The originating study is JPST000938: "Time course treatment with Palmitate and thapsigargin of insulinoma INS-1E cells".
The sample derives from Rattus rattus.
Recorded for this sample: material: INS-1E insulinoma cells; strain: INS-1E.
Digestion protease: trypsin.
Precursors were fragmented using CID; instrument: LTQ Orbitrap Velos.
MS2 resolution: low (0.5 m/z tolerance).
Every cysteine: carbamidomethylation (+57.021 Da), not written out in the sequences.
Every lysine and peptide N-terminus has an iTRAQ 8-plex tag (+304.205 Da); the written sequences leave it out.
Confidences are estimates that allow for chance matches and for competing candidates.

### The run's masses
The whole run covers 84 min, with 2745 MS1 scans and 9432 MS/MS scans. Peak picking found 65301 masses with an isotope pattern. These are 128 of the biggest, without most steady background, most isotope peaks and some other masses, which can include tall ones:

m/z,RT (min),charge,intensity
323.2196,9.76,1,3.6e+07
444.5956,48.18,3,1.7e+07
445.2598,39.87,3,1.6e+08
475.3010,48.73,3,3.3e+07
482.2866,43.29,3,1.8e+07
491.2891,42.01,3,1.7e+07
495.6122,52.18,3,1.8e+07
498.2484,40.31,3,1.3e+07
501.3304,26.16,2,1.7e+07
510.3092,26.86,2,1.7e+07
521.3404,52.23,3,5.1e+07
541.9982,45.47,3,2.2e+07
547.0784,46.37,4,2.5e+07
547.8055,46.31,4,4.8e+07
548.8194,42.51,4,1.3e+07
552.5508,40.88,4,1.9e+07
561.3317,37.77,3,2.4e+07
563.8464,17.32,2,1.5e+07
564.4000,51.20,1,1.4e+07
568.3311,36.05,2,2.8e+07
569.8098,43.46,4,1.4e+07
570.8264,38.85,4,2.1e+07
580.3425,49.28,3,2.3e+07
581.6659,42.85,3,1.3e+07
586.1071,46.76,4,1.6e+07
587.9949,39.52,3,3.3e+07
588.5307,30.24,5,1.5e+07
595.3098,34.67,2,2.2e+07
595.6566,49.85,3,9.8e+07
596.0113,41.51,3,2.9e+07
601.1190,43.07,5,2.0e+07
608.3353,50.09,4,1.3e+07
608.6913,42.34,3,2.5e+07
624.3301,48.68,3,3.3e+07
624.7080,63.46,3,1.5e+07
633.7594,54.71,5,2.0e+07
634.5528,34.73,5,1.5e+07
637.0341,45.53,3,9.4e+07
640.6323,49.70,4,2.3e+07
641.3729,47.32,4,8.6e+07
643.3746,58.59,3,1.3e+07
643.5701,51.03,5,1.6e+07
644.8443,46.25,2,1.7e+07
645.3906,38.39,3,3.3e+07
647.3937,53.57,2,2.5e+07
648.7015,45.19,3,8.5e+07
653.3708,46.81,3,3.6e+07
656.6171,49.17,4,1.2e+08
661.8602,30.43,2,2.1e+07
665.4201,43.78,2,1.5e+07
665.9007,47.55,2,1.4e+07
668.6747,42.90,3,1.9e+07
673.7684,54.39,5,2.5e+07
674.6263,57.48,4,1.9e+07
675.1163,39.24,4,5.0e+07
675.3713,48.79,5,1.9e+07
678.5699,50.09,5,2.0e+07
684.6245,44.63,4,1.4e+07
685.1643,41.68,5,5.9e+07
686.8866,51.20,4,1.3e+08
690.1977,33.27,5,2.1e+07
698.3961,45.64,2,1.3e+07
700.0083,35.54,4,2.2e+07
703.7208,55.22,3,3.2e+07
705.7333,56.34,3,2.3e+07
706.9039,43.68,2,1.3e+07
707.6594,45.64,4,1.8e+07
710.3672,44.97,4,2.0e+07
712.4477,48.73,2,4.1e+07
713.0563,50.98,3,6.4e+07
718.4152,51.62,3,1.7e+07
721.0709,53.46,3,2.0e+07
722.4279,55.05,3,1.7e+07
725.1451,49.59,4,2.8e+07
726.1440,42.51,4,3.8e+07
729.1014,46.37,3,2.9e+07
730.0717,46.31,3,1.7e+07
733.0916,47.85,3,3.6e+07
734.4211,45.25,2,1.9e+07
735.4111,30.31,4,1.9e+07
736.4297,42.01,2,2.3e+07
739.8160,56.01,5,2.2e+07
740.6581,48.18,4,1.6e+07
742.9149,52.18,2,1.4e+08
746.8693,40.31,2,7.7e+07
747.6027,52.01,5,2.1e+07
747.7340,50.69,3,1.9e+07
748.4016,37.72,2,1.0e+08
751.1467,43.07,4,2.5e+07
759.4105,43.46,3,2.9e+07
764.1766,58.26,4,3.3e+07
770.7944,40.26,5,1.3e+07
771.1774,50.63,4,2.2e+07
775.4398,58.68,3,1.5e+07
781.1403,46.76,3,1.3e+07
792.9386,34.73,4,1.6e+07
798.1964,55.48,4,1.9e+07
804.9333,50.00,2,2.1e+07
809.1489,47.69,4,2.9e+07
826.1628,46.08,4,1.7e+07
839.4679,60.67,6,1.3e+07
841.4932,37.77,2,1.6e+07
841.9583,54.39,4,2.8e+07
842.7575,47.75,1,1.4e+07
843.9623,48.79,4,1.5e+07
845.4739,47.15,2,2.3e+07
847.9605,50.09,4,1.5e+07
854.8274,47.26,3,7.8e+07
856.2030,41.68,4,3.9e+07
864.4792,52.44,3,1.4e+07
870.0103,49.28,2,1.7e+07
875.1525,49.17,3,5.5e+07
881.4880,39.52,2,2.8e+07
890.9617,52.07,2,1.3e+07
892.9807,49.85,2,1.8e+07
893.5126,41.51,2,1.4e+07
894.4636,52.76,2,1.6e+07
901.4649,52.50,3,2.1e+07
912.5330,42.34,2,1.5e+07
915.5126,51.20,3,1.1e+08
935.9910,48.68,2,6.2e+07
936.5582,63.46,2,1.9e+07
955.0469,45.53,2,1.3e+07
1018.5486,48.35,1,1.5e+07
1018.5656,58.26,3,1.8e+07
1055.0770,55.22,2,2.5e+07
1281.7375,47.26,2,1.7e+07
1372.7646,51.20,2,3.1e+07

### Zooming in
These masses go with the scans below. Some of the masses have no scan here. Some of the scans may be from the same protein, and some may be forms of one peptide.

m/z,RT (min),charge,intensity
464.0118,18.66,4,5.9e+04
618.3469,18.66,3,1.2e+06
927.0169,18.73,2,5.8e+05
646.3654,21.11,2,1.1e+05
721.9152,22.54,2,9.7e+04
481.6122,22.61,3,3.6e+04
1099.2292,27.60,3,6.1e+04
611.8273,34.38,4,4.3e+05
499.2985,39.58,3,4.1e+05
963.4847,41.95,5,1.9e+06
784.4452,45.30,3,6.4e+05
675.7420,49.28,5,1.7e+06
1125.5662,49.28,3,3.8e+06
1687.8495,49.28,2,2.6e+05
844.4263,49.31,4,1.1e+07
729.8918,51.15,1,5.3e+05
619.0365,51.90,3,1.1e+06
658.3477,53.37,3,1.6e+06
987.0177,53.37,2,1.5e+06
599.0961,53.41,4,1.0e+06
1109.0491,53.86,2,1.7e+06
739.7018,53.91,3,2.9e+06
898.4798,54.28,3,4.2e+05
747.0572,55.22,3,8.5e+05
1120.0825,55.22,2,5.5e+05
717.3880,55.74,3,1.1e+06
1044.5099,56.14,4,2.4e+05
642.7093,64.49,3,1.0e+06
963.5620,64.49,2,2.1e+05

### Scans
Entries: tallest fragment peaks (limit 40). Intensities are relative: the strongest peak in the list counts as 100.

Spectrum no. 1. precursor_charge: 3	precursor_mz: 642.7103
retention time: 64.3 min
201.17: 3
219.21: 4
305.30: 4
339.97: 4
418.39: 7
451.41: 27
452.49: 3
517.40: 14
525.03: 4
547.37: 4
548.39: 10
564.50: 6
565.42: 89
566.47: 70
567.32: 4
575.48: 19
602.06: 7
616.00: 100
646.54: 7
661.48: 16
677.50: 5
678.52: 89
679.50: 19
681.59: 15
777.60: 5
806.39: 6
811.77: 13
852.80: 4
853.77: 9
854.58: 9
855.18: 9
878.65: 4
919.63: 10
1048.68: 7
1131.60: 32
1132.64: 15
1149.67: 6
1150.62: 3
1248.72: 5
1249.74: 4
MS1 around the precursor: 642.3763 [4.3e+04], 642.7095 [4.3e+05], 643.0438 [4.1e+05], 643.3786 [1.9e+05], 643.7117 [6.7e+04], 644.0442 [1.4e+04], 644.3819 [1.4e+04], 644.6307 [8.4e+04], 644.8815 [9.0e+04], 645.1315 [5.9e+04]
Best hit: LVECLETVLNK - 99%
Source protein: AP-2 complex subunit alpha (Ap2a1, A6JAU3, Rattus norvegicus)
Annotation:
451.41  y1+
565.42  y2+
678.52  y3+
339.97  y3++
777.60  y4+
878.65  y5+
418.39  b1+
517.40  b2+
646.54  b3+
806.39  b4+
919.63  b5+
1048.68  b6+
525.03  b6++
1149.67  b7+
575.48  b7++
1248.72  b8+
681.59  b9++
547.37  y2-H2O+
548.39  y2-NH3+
661.48  y3-NH3+
1131.60  b7-H2O+
616.00  b8-H2O++
452.49  y1+ iso1
679.50  y3+ iso1
1132.64  b7-H2O+ iso1
1150.62  b7+ iso1
1249.74  b8+ iso1

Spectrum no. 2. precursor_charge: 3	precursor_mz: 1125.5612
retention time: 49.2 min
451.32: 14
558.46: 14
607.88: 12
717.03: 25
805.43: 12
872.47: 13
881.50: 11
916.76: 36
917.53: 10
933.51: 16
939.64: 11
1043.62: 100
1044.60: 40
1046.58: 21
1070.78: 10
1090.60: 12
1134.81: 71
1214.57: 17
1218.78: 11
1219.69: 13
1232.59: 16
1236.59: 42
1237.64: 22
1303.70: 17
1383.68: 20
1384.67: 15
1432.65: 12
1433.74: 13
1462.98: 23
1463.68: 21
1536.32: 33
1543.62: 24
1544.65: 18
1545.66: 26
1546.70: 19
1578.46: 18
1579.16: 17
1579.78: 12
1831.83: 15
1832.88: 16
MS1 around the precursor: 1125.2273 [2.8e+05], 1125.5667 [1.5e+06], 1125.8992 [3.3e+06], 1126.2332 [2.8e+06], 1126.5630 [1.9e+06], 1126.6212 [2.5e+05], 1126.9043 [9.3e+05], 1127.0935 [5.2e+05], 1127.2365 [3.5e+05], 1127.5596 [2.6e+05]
Best hit: AYHEQLSVAEITNACFEPANQM[Oxidation]VK - 99%
Source protein: Tubulin alpha-1A chain (Tuba1a, P68370, Rattus norvegicus) (or a close relative)
Annotation:
451.32  y1+
939.64  y5+
1236.59  y8+
1383.68  y9+
1543.62  y10+
805.43  b4+
933.51  b5+
1046.58  b6+
1232.59  b8+
1303.70  b9+
1432.65  b10+
717.03  b10++
1545.66  b11+
1831.83  b14+
916.76  b14++
1134.81  b17++
1218.78  b19++
1462.98  b23++
1090.60  y7-NH3+
1219.69  y8-NH3+
1214.57  b8-H2O+
1237.64  y8+ iso1
1384.67  y9+ iso1
1433.74  b10+ iso1
1544.65  y10+ iso1
1546.70  b11+ iso1
1832.88  b14+ iso1

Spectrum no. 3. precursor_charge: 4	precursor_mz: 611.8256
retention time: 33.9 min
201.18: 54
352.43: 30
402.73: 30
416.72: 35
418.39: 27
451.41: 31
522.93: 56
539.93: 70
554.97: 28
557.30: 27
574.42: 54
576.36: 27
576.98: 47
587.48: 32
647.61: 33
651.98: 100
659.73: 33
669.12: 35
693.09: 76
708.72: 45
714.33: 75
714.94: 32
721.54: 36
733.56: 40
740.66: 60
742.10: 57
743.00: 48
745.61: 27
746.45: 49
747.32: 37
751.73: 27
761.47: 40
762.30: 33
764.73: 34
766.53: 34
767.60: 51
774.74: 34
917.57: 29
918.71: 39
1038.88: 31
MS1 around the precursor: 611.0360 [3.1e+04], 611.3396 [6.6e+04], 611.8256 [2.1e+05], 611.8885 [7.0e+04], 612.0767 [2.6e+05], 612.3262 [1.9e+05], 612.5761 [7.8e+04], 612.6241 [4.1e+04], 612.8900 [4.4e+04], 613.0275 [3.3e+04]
Best hit: RIEEM[Oxidation]EEELQKTER - 99%
Source protein: MIA SH3 domain ER export factor 3 (Mia3, A0ABK0LMS4, Rattus norvegicus)
Annotation:
669.12  y8++
733.56  y9++
574.42  b2+
352.43  b3++
416.72  b4++
554.97  b6++
740.66  b9++
557.30  b2-NH3+
751.73  b13-H2O+++ or b13-NH3+++

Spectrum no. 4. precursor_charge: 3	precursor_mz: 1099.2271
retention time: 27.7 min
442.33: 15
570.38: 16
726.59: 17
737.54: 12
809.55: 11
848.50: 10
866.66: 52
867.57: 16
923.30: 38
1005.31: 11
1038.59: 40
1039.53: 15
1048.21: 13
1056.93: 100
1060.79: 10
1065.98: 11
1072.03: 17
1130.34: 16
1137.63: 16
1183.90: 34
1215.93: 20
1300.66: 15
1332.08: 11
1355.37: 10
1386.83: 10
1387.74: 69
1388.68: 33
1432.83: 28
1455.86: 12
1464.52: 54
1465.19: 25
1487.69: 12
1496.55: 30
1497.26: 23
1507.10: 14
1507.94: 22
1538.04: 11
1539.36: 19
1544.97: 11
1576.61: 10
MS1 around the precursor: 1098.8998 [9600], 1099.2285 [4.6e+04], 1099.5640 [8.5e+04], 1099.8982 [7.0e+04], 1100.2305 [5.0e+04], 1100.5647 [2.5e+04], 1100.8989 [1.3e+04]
Best hit: HQGVM[Oxidation]VGM[Oxidation]GQKDSYVGDEAQSK - 90%
Source protein: Actin, cytoplasmic 2 (Actg1, P63259, Rattus norvegicus) (or a close relative)
Annotation:
737.54  y4+
866.66  y5+
1038.59  y7+
1137.63  y8+
1300.66  y9+
1387.74  y10+
1060.79  y14++
442.33  b1+
570.38  b2+
726.59  b4+
1215.93  b17++
848.50  y5-H2O+
867.57  y5+ iso1
1039.53  y7+ iso1
1388.68  y10+ iso1

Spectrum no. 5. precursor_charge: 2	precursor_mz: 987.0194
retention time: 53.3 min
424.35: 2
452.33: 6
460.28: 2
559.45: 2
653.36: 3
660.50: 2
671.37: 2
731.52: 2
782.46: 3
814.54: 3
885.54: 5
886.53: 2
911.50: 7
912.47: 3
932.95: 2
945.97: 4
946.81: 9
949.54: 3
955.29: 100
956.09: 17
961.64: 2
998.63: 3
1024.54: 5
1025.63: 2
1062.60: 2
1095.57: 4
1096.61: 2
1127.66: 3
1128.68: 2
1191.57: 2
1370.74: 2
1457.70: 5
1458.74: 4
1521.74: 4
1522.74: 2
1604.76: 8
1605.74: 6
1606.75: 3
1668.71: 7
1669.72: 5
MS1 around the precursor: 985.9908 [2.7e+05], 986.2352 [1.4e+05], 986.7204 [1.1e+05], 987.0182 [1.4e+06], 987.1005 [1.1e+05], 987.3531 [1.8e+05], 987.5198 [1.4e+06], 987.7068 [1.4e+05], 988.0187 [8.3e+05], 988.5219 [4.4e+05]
Best hit: FSNEEIAM[Oxidation]ATVTALR - 99%
Source protein: Fructose-bisphosphate aldolase A (Aldoa, P05065, Rattus norvegicus)
Annotation:
460.28  y4+
559.45  y5+
660.50  y6+
731.52  y7+
949.54  y9+
1062.60  y10+
1191.57  y11+
1521.74  y14+
452.33  b1+
653.36  b3+
782.46  b4+
911.50  b5+
1024.54  b6+
1095.57  b7+
1668.71  b13-NH3+
424.35  a1+
912.47  b5+ iso1
1025.63  b6+ iso1
1096.61  b7+ iso1
1522.74  y14+ iso1
1669.72  b13-NH3+ iso1

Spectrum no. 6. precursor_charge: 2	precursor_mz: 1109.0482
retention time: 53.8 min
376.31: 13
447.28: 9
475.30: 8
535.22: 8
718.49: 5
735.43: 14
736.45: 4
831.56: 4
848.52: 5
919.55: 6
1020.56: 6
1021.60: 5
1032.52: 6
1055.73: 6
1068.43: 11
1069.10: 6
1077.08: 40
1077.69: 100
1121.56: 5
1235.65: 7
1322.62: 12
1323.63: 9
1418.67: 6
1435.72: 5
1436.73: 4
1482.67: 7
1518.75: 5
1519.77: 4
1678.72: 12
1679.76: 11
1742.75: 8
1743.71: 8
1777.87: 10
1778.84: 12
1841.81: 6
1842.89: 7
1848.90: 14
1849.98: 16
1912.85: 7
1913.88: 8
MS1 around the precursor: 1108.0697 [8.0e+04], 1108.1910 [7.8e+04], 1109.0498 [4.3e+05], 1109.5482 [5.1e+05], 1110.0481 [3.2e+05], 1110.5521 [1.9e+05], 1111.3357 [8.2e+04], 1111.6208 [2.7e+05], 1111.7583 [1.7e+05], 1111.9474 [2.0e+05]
Best hit: AVCM[Oxidation]LSNTTAIAEAW[Dioxidation]AR - 85%; alternatively none of these - 15%
Source protein: Tubulin alpha-1A chain (Tuba1a, P68370, Rattus norvegicus) (or a close relative)
Annotation:
535.22  y4+
735.43  y6+
848.52  y7+
919.55  y8+
1020.56  y9+
1121.56  y10+
1235.65  y11+
1322.62  y12+
1435.72  y13+
1742.75  y15+
1841.81  y16+
376.31  b1+
475.30  b2+
1482.67  b11+
831.56  y7-NH3+
1418.67  y13-NH3+
447.28  a2+
1068.43  a7+
736.45  y6+ iso1
1021.60  y9+ iso1
1323.63  y12+ iso1
1436.73  y13+ iso1
1743.71  y15+ iso1
1842.89  y16+ iso1

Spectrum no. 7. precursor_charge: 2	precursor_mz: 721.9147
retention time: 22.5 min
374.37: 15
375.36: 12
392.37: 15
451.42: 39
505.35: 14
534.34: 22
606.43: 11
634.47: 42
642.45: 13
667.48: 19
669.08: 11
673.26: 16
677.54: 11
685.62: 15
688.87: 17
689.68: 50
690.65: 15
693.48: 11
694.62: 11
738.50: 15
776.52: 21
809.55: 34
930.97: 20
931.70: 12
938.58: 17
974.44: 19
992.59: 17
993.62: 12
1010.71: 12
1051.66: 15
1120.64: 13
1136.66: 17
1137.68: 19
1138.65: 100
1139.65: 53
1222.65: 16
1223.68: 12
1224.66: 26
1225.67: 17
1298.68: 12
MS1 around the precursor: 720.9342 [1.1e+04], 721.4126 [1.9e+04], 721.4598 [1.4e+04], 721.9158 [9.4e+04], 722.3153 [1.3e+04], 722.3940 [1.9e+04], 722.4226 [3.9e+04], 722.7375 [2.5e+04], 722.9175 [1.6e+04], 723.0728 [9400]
Best hit: SLEAASEK - 99%
Source protein: Tropomyosin alpha-4 chain (Tpm4, P09495, Rattus norvegicus)
Annotation:
451.42  y1+
667.48  y3+
738.50  y4+
809.55  y5+
938.58  y6+
1051.66  y7+
392.37  b1+
505.35  b2+
634.47  b3+
776.52  b5+
992.59  b7+
606.43  a3+
993.62  b7+ iso1

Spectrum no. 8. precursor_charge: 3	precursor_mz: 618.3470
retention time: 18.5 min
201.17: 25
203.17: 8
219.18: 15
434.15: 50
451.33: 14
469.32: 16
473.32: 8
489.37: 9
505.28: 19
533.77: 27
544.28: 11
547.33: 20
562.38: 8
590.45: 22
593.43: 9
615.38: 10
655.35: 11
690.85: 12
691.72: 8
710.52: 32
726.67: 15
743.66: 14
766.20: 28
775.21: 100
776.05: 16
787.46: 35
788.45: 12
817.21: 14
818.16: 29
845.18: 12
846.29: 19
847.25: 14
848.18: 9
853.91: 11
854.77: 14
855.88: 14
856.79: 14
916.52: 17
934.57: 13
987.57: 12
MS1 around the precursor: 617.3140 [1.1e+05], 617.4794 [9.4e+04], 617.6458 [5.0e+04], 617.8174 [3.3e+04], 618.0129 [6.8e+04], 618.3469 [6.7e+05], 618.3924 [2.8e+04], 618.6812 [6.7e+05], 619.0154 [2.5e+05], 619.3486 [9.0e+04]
Best hit: EKAEGDAAALNR - 99%
Source protein: Tropomyosin alpha-4 chain (Tpm4, P09495, Rattus norvegicus)
Annotation:
473.32  y4+
544.28  y5+
615.38  y6+
787.46  y8+
916.52  y9+
987.57  y10+
710.52  y11++
469.32  b3++
533.77  b4++
562.38  b5++
655.35  b7++
690.85  b8++
726.67  b9++
434.15  b1+ or b2++
788.45  y8+ iso1

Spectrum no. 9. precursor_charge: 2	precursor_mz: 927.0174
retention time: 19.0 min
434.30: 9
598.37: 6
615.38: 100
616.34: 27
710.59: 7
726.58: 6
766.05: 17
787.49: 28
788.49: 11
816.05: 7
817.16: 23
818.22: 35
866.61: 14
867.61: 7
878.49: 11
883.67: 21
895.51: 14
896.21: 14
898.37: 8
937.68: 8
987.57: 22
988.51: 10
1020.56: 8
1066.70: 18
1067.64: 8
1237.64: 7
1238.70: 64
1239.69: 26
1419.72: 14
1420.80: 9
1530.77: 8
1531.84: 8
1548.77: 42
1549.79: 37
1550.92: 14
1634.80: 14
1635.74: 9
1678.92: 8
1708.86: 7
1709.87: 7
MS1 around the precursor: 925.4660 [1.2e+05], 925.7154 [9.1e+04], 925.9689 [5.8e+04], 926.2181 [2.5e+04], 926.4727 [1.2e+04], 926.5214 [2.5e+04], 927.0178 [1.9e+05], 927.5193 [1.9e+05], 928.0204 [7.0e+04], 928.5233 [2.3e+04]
The same neutral mass as scan 8, at another charge and at about the same time. Recurring here: scan 8's b9++, y6+, y8+, y10+ and y11++.
Best hit: EKAEGDAAALNR - 99%
Source protein: Tropomyosin alpha-4 chain (Tpm4, P09495, Rattus norvegicus)
Annotation:
615.38  y6+
787.49  y8+
987.57  y10+
1419.72  y11+
710.59  y11++
434.30  b1+
866.61  b2+
937.68  b3+
1066.70  b4+
1238.70  b6+
726.58  b9++
1678.92  b11+
598.37  y6-NH3+
616.34  y6+ iso1
788.49  y8+ iso1
867.61  b2+ iso1
988.51  y10+ iso1
1067.64  b4+ iso1
1239.69  b6+ iso1
1420.80  y11+ iso1

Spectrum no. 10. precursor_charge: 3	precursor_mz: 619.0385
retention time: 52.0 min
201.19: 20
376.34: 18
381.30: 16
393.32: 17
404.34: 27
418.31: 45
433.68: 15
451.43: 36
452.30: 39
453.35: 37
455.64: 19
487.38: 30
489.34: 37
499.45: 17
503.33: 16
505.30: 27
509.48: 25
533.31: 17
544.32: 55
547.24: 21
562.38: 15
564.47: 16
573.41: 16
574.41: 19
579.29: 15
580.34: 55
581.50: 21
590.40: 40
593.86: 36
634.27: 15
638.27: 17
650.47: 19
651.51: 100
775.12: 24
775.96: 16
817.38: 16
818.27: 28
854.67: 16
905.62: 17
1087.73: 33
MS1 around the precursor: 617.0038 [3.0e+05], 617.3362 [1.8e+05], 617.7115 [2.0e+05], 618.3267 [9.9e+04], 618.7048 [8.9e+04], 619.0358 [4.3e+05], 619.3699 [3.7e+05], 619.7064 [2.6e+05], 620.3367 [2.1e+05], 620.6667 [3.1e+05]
Best hit: ASESLILSVAEK - 80%; alternatively none of these - 20%
Source protein: MIA SH3 domain ER export factor 3 (Mia3, A0ABK0LMS4, Rattus norvegicus), if the peptide is right
Annotation:
451.43  y1+
580.34  y2+
651.51  y3+
376.34  b1+
905.62  b6+
638.27  b10++
562.38  y2-H2O+
574.41  b3-H2O+
1087.73  b8-H2O+
544.32  b8-H2O++
593.86  b9-H2O++
564.47  a3+
581.50  y2+ iso1

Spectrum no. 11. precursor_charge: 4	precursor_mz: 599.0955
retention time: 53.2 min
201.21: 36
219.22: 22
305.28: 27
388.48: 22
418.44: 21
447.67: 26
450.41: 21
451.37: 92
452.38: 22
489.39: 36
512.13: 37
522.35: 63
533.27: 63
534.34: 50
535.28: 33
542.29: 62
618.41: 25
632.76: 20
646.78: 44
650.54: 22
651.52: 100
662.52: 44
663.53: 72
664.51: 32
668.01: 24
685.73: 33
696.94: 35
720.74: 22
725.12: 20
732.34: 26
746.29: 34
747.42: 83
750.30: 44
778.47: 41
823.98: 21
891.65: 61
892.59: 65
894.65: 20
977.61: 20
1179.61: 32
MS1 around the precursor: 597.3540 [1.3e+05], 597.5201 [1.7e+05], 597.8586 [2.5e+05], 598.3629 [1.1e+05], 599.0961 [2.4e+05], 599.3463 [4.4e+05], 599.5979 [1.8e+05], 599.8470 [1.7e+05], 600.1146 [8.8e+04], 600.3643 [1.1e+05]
Best hit: AIEEFESSLKEAK - 99%
Source protein: Dystonin (Dst, A0A8I5ZQD4, Rattus norvegicus)
Annotation:
451.37  y1+
522.35  y2+
651.52  y3+
685.73  y7++
750.30  y8++
823.98  y9++
489.39  b2+
618.41  b3+
747.42  b4+
894.65  b5+
512.13  b6++
452.38  y1+ iso1

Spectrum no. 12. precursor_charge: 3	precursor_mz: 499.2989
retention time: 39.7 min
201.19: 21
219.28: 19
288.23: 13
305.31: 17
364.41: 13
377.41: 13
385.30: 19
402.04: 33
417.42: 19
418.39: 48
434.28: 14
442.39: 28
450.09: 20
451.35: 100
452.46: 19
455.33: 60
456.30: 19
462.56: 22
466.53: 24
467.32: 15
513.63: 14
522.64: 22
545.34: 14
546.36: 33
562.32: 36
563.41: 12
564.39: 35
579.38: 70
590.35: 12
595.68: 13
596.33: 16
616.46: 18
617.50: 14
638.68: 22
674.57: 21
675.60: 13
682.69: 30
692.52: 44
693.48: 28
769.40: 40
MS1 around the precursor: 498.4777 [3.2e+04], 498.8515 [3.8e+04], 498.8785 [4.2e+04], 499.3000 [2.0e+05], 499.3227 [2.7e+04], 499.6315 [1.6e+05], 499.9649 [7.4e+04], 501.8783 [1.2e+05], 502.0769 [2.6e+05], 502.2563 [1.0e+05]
Best hit: IQAGEEKL - 75%; alternatively QQIEELK - 15%
The fragments do not clearly separate these candidates.
Source protein: Arachidonate--CoA ligase (Slc27a4, A6JTS4, Rattus norvegicus), if the peptide is right
Annotation (first sequence):
564.39  y2+
693.48  y3+
418.39  b1+
546.36  b2+
402.04  b5++

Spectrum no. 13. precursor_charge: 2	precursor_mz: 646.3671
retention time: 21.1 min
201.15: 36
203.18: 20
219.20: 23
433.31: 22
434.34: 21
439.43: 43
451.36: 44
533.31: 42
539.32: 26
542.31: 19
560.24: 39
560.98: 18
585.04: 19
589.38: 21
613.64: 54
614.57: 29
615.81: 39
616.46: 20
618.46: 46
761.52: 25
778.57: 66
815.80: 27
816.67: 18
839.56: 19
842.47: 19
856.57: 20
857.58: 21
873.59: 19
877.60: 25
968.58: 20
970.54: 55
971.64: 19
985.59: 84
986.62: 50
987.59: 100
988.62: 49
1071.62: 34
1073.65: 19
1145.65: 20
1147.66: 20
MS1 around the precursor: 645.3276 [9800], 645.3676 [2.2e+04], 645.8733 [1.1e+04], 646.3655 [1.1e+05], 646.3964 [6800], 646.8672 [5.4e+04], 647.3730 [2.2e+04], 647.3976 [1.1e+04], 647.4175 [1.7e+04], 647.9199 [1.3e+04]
Best hit: NAVLNTEAR - 40%; alternatively ERLERER - 5%; alternatively none of these - 55%
The fragments do not clearly separate these candidates.
Source protein: BOS complex subunit NCLN (Ncln, Q5XIA1, Rattus norvegicus), if the peptide is right
Annotation (first sequence):
873.59  y8+
589.38  b3+

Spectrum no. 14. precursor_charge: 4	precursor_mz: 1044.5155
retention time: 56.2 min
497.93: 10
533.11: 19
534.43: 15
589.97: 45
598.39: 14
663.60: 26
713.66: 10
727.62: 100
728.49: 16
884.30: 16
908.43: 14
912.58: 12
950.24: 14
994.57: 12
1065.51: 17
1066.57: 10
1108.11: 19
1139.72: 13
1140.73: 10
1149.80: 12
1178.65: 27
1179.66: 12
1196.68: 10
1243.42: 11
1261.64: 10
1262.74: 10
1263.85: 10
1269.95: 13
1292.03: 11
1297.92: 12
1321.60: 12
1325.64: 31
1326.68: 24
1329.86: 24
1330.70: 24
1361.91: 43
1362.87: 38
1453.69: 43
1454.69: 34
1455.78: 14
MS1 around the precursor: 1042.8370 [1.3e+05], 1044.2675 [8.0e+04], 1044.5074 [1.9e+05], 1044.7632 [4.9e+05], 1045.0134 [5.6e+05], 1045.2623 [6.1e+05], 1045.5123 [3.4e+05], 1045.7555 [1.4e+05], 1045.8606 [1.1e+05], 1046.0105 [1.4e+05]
Best hit: FRCPEALFQPSFLGM[Oxidation]ESCGIHETTFNSIM[Oxidation]K - 90%
Source protein: Actin, cytoplasmic 2 (Actg1, P63259, Rattus norvegicus) (or a close relative)
Annotation:
598.39  y2+
912.58  y5+
1261.64  y8+
1139.72  y17++
1269.95  y19++
1361.91  y21++
908.43  y21+++
994.57  b5+
497.93  b5++
1065.51  b6+
1178.65  b7+
589.97  b7++
1325.64  b8+
663.60  b8++
1453.69  b9+
727.62  b9++
1066.57  b6+ iso1
1179.66  b7+ iso1
1326.68  b8+ iso1
1454.69  b9+ iso1

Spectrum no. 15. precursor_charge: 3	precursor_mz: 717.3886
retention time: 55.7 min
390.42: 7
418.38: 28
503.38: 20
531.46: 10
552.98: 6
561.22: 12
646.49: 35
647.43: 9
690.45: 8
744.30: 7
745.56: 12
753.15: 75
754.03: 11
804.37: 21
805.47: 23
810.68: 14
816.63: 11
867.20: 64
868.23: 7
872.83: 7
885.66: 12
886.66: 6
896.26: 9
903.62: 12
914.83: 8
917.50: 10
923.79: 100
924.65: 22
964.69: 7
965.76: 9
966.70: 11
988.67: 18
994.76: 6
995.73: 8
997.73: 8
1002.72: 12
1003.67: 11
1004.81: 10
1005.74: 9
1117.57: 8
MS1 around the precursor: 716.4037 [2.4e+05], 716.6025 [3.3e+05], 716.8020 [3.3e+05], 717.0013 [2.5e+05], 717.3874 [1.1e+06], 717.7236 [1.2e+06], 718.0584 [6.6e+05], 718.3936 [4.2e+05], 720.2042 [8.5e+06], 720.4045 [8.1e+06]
Best hit: ILDVASLEALNECSRR - 99%
Source protein: Stalled ribosome sensor GCN1 (Gcn1, F1LRI5, Rattus norvegicus)
Annotation:
753.15  y13++
810.68  y14++
531.46  b2+
646.49  b3+
745.56  b4+
816.63  b5+
903.62  b6+
690.45  y5-NH3+
804.37  y6-NH3+
917.50  y7-NH3+
1117.57  y9-NH3+
885.66  b6-H2O+
390.42  a1+
418.38  b1+ or y3+
503.38  y8++ or a2+
867.20  y15++ or b13++
988.67  b15++ or a7+
647.43  b3+ iso1
886.66  b6-H2O+ iso1

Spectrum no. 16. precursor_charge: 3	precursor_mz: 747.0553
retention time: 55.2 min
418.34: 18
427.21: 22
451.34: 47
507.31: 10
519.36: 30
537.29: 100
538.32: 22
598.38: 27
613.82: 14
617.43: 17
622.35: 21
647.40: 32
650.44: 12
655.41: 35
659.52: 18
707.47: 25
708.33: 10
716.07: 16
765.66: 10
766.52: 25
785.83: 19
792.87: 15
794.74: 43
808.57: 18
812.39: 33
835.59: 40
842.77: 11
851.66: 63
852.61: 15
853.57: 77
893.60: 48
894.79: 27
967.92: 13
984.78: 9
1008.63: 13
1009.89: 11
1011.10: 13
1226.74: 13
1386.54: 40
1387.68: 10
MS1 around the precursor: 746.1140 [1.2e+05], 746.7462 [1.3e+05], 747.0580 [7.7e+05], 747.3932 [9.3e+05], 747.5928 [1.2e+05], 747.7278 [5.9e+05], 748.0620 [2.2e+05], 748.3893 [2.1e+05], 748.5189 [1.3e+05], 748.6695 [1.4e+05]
Best hit: TIQFVDW[Dioxidation]CPTGFK - 90%
Source protein: Tubulin alpha-1A chain (Tuba1a, P68370, Rattus norvegicus) (or a close relative)
Annotation:
451.34  y1+
598.38  y2+
655.41  y3+
853.57  y5+
427.21  y5++
507.31  y6++
519.36  b2+
647.40  b3+
893.60  b5+
1008.63  b6+
1226.74  b7+
613.82  b7++
1386.54  b8+
792.87  b10++
812.39  b11-H2O++
766.52  a4+
894.79  b5+ iso1
1387.68  b8+ iso1

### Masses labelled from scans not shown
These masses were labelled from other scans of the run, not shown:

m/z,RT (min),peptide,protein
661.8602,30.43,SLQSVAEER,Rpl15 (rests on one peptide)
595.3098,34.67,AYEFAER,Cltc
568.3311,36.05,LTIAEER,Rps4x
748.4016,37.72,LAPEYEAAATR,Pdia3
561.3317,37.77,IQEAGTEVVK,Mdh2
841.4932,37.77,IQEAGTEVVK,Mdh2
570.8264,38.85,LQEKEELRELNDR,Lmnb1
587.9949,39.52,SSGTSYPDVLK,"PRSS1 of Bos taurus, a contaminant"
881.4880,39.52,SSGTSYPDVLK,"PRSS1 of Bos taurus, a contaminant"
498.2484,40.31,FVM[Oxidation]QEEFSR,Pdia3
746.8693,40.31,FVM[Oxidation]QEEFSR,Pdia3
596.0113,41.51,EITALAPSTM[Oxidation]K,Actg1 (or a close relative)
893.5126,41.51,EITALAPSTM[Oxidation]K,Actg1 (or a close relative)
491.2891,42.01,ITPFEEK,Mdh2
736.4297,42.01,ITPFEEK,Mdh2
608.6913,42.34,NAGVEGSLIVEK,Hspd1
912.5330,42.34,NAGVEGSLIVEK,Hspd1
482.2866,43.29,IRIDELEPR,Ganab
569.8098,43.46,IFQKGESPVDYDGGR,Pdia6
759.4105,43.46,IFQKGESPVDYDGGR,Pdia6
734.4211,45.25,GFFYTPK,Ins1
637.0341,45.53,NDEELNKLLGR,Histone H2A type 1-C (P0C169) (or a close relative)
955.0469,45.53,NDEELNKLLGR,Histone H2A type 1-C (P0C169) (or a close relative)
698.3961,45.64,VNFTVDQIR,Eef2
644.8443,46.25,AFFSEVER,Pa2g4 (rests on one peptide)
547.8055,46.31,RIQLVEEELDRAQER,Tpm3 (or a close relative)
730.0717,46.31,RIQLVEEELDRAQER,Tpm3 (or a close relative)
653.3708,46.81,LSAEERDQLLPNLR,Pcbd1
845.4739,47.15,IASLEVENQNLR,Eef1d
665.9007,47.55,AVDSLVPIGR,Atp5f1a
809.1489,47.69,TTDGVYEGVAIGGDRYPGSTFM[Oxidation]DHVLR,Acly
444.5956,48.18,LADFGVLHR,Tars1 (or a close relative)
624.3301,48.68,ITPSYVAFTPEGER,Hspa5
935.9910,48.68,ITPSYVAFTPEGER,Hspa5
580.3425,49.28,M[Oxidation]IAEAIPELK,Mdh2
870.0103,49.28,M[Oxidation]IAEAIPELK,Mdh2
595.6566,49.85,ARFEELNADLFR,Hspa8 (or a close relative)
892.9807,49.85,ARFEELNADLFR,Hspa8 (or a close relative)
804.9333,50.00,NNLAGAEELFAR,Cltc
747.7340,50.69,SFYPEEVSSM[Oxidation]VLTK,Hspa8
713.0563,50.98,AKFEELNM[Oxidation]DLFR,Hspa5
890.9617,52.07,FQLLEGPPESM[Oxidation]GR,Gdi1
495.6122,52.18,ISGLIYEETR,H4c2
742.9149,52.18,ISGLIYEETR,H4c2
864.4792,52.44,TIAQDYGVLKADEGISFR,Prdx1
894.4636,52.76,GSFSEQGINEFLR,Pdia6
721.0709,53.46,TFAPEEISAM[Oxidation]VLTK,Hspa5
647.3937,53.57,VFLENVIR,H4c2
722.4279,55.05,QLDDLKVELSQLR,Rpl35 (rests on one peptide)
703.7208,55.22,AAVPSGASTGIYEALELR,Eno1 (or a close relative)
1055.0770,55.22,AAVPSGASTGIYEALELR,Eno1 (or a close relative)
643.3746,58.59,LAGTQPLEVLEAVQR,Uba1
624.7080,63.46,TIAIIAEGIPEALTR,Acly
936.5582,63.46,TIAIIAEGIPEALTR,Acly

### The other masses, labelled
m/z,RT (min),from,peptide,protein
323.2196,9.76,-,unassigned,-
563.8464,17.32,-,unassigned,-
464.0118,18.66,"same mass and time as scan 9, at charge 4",EKAEGDAAALNR,Tpm4
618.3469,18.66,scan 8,EKAEGDAAALNR,Tpm4
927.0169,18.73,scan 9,EKAEGDAAALNR,Tpm4
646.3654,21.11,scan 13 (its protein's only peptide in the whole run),NAVLNTEAR (only a guess),"Ncln, if the peptide is right (rests on one peptide)"
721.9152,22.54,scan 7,SLEAASEK,Tpm4
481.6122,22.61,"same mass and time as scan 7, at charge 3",SLEAASEK,Tpm4
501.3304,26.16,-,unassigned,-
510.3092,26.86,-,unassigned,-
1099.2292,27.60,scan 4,HQGVM[Oxidation]VGM[Oxidation]GQKDSYVGDEAQSK,Actg1 (or a close relative)
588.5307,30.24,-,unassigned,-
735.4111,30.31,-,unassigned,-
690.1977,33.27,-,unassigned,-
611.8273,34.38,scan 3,RIEEM[Oxidation]EEELQKTER,Mia3
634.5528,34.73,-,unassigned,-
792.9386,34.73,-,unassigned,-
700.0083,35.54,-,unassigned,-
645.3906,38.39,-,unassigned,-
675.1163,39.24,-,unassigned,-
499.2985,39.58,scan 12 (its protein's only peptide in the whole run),IQAGEEKL (uncertain),"Slc27a4, if the peptide is right (rests on one peptide)"
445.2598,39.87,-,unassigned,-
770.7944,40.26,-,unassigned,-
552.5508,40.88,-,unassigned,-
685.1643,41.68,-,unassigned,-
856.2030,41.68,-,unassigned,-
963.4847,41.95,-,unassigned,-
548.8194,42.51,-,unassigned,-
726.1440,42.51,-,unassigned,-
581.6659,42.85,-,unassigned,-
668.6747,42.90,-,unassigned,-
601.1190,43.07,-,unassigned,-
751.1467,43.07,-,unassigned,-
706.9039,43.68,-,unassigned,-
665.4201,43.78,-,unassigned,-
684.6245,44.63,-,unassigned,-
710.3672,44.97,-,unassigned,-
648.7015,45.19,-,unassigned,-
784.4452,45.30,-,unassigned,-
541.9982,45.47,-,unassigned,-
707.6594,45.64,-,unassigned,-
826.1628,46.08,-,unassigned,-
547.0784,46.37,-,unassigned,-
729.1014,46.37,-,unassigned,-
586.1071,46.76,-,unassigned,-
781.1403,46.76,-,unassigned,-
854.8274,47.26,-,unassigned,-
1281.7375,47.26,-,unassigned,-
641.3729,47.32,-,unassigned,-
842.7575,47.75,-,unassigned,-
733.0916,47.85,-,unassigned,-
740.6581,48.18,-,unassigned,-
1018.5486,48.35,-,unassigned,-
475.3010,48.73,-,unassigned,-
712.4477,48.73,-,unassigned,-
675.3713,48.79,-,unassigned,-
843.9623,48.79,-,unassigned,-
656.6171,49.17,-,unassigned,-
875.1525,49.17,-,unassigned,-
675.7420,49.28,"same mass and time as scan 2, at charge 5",AYHEQLSVAEITNACFEPANQM[Oxidation]VK,Tuba1a (or a close relative)
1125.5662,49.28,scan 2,AYHEQLSVAEITNACFEPANQM[Oxidation]VK,Tuba1a (or a close relative)
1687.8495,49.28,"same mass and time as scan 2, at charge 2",AYHEQLSVAEITNACFEPANQM[Oxidation]VK,Tuba1a (or a close relative)
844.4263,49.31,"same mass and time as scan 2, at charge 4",AYHEQLSVAEITNACFEPANQM[Oxidation]VK,Tuba1a (or a close relative)
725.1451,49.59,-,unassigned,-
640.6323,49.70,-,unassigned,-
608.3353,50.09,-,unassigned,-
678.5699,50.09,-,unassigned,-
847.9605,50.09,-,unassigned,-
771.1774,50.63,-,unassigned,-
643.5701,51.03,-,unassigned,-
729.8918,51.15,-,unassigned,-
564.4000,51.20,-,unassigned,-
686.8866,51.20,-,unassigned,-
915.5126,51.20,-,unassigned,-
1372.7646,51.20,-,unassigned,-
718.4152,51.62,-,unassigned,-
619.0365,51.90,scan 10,ASESLILSVAEK (uncertain),"Mia3, if the peptide is right"
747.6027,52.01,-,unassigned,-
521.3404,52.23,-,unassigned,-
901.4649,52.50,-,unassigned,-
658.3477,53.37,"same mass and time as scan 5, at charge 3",FSNEEIAM[Oxidation]ATVTALR,Aldoa
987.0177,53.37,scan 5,FSNEEIAM[Oxidation]ATVTALR,Aldoa
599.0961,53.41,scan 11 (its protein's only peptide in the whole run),AIEEFESSLKEAK,Dst (rests on one peptide)
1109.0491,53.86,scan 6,AVCM[Oxidation]LSNTTAIAEAW[Dioxidation]AR,Tuba1a (or a close relative)
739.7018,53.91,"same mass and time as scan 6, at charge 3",AVCM[Oxidation]LSNTTAIAEAW[Dioxidation]AR,Tuba1a (or a close relative)
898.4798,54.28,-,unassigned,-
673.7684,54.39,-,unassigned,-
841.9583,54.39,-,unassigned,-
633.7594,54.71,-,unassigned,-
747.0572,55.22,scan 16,TIQFVDW[Dioxidation]CPTGFK,Tuba1a (or a close relative)
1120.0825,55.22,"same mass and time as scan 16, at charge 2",TIQFVDW[Dioxidation]CPTGFK,Tuba1a (or a close relative)
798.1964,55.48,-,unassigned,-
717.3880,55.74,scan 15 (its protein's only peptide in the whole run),ILDVASLEALNECSRR,Gcn1 (rests on one peptide)
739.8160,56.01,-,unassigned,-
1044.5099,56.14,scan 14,FRCPEALFQPSFLGM[Oxidation]ESCGIHETTFNSIM[Oxidation]K,Actg1 (or a close relative)
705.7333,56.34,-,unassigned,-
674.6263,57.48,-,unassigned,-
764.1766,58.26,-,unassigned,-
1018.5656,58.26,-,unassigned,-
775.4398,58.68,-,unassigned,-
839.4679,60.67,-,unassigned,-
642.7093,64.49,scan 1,LVECLETVLNK,Ap2a1
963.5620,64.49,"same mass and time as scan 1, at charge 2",LVECLETVLNK,Ap2a1

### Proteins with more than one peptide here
- Scans 2, 6 and 16: 3 peptides of Tubulin alpha-1A chain (Tuba1a, P68370, Rattus norvegicus). These scans cover residues 281-304, 340-352 and 374-390 of its 451 residues. Each could also come from a close relative.
- Scans 4 and 14: 2 peptides of Actin, cytoplasmic 2 (Actg1, P63259, Rattus norvegicus). These scans cover residues 40-61 and 255-284 of its 375 residues. Each could also come from a close relative.
- Scans 7, 8 and 9: 2 peptides of Tropomyosin alpha-4 chain (Tpm4, P09495, Rattus norvegicus). These scans cover residues 43-54 and 170-177 of its 248 residues.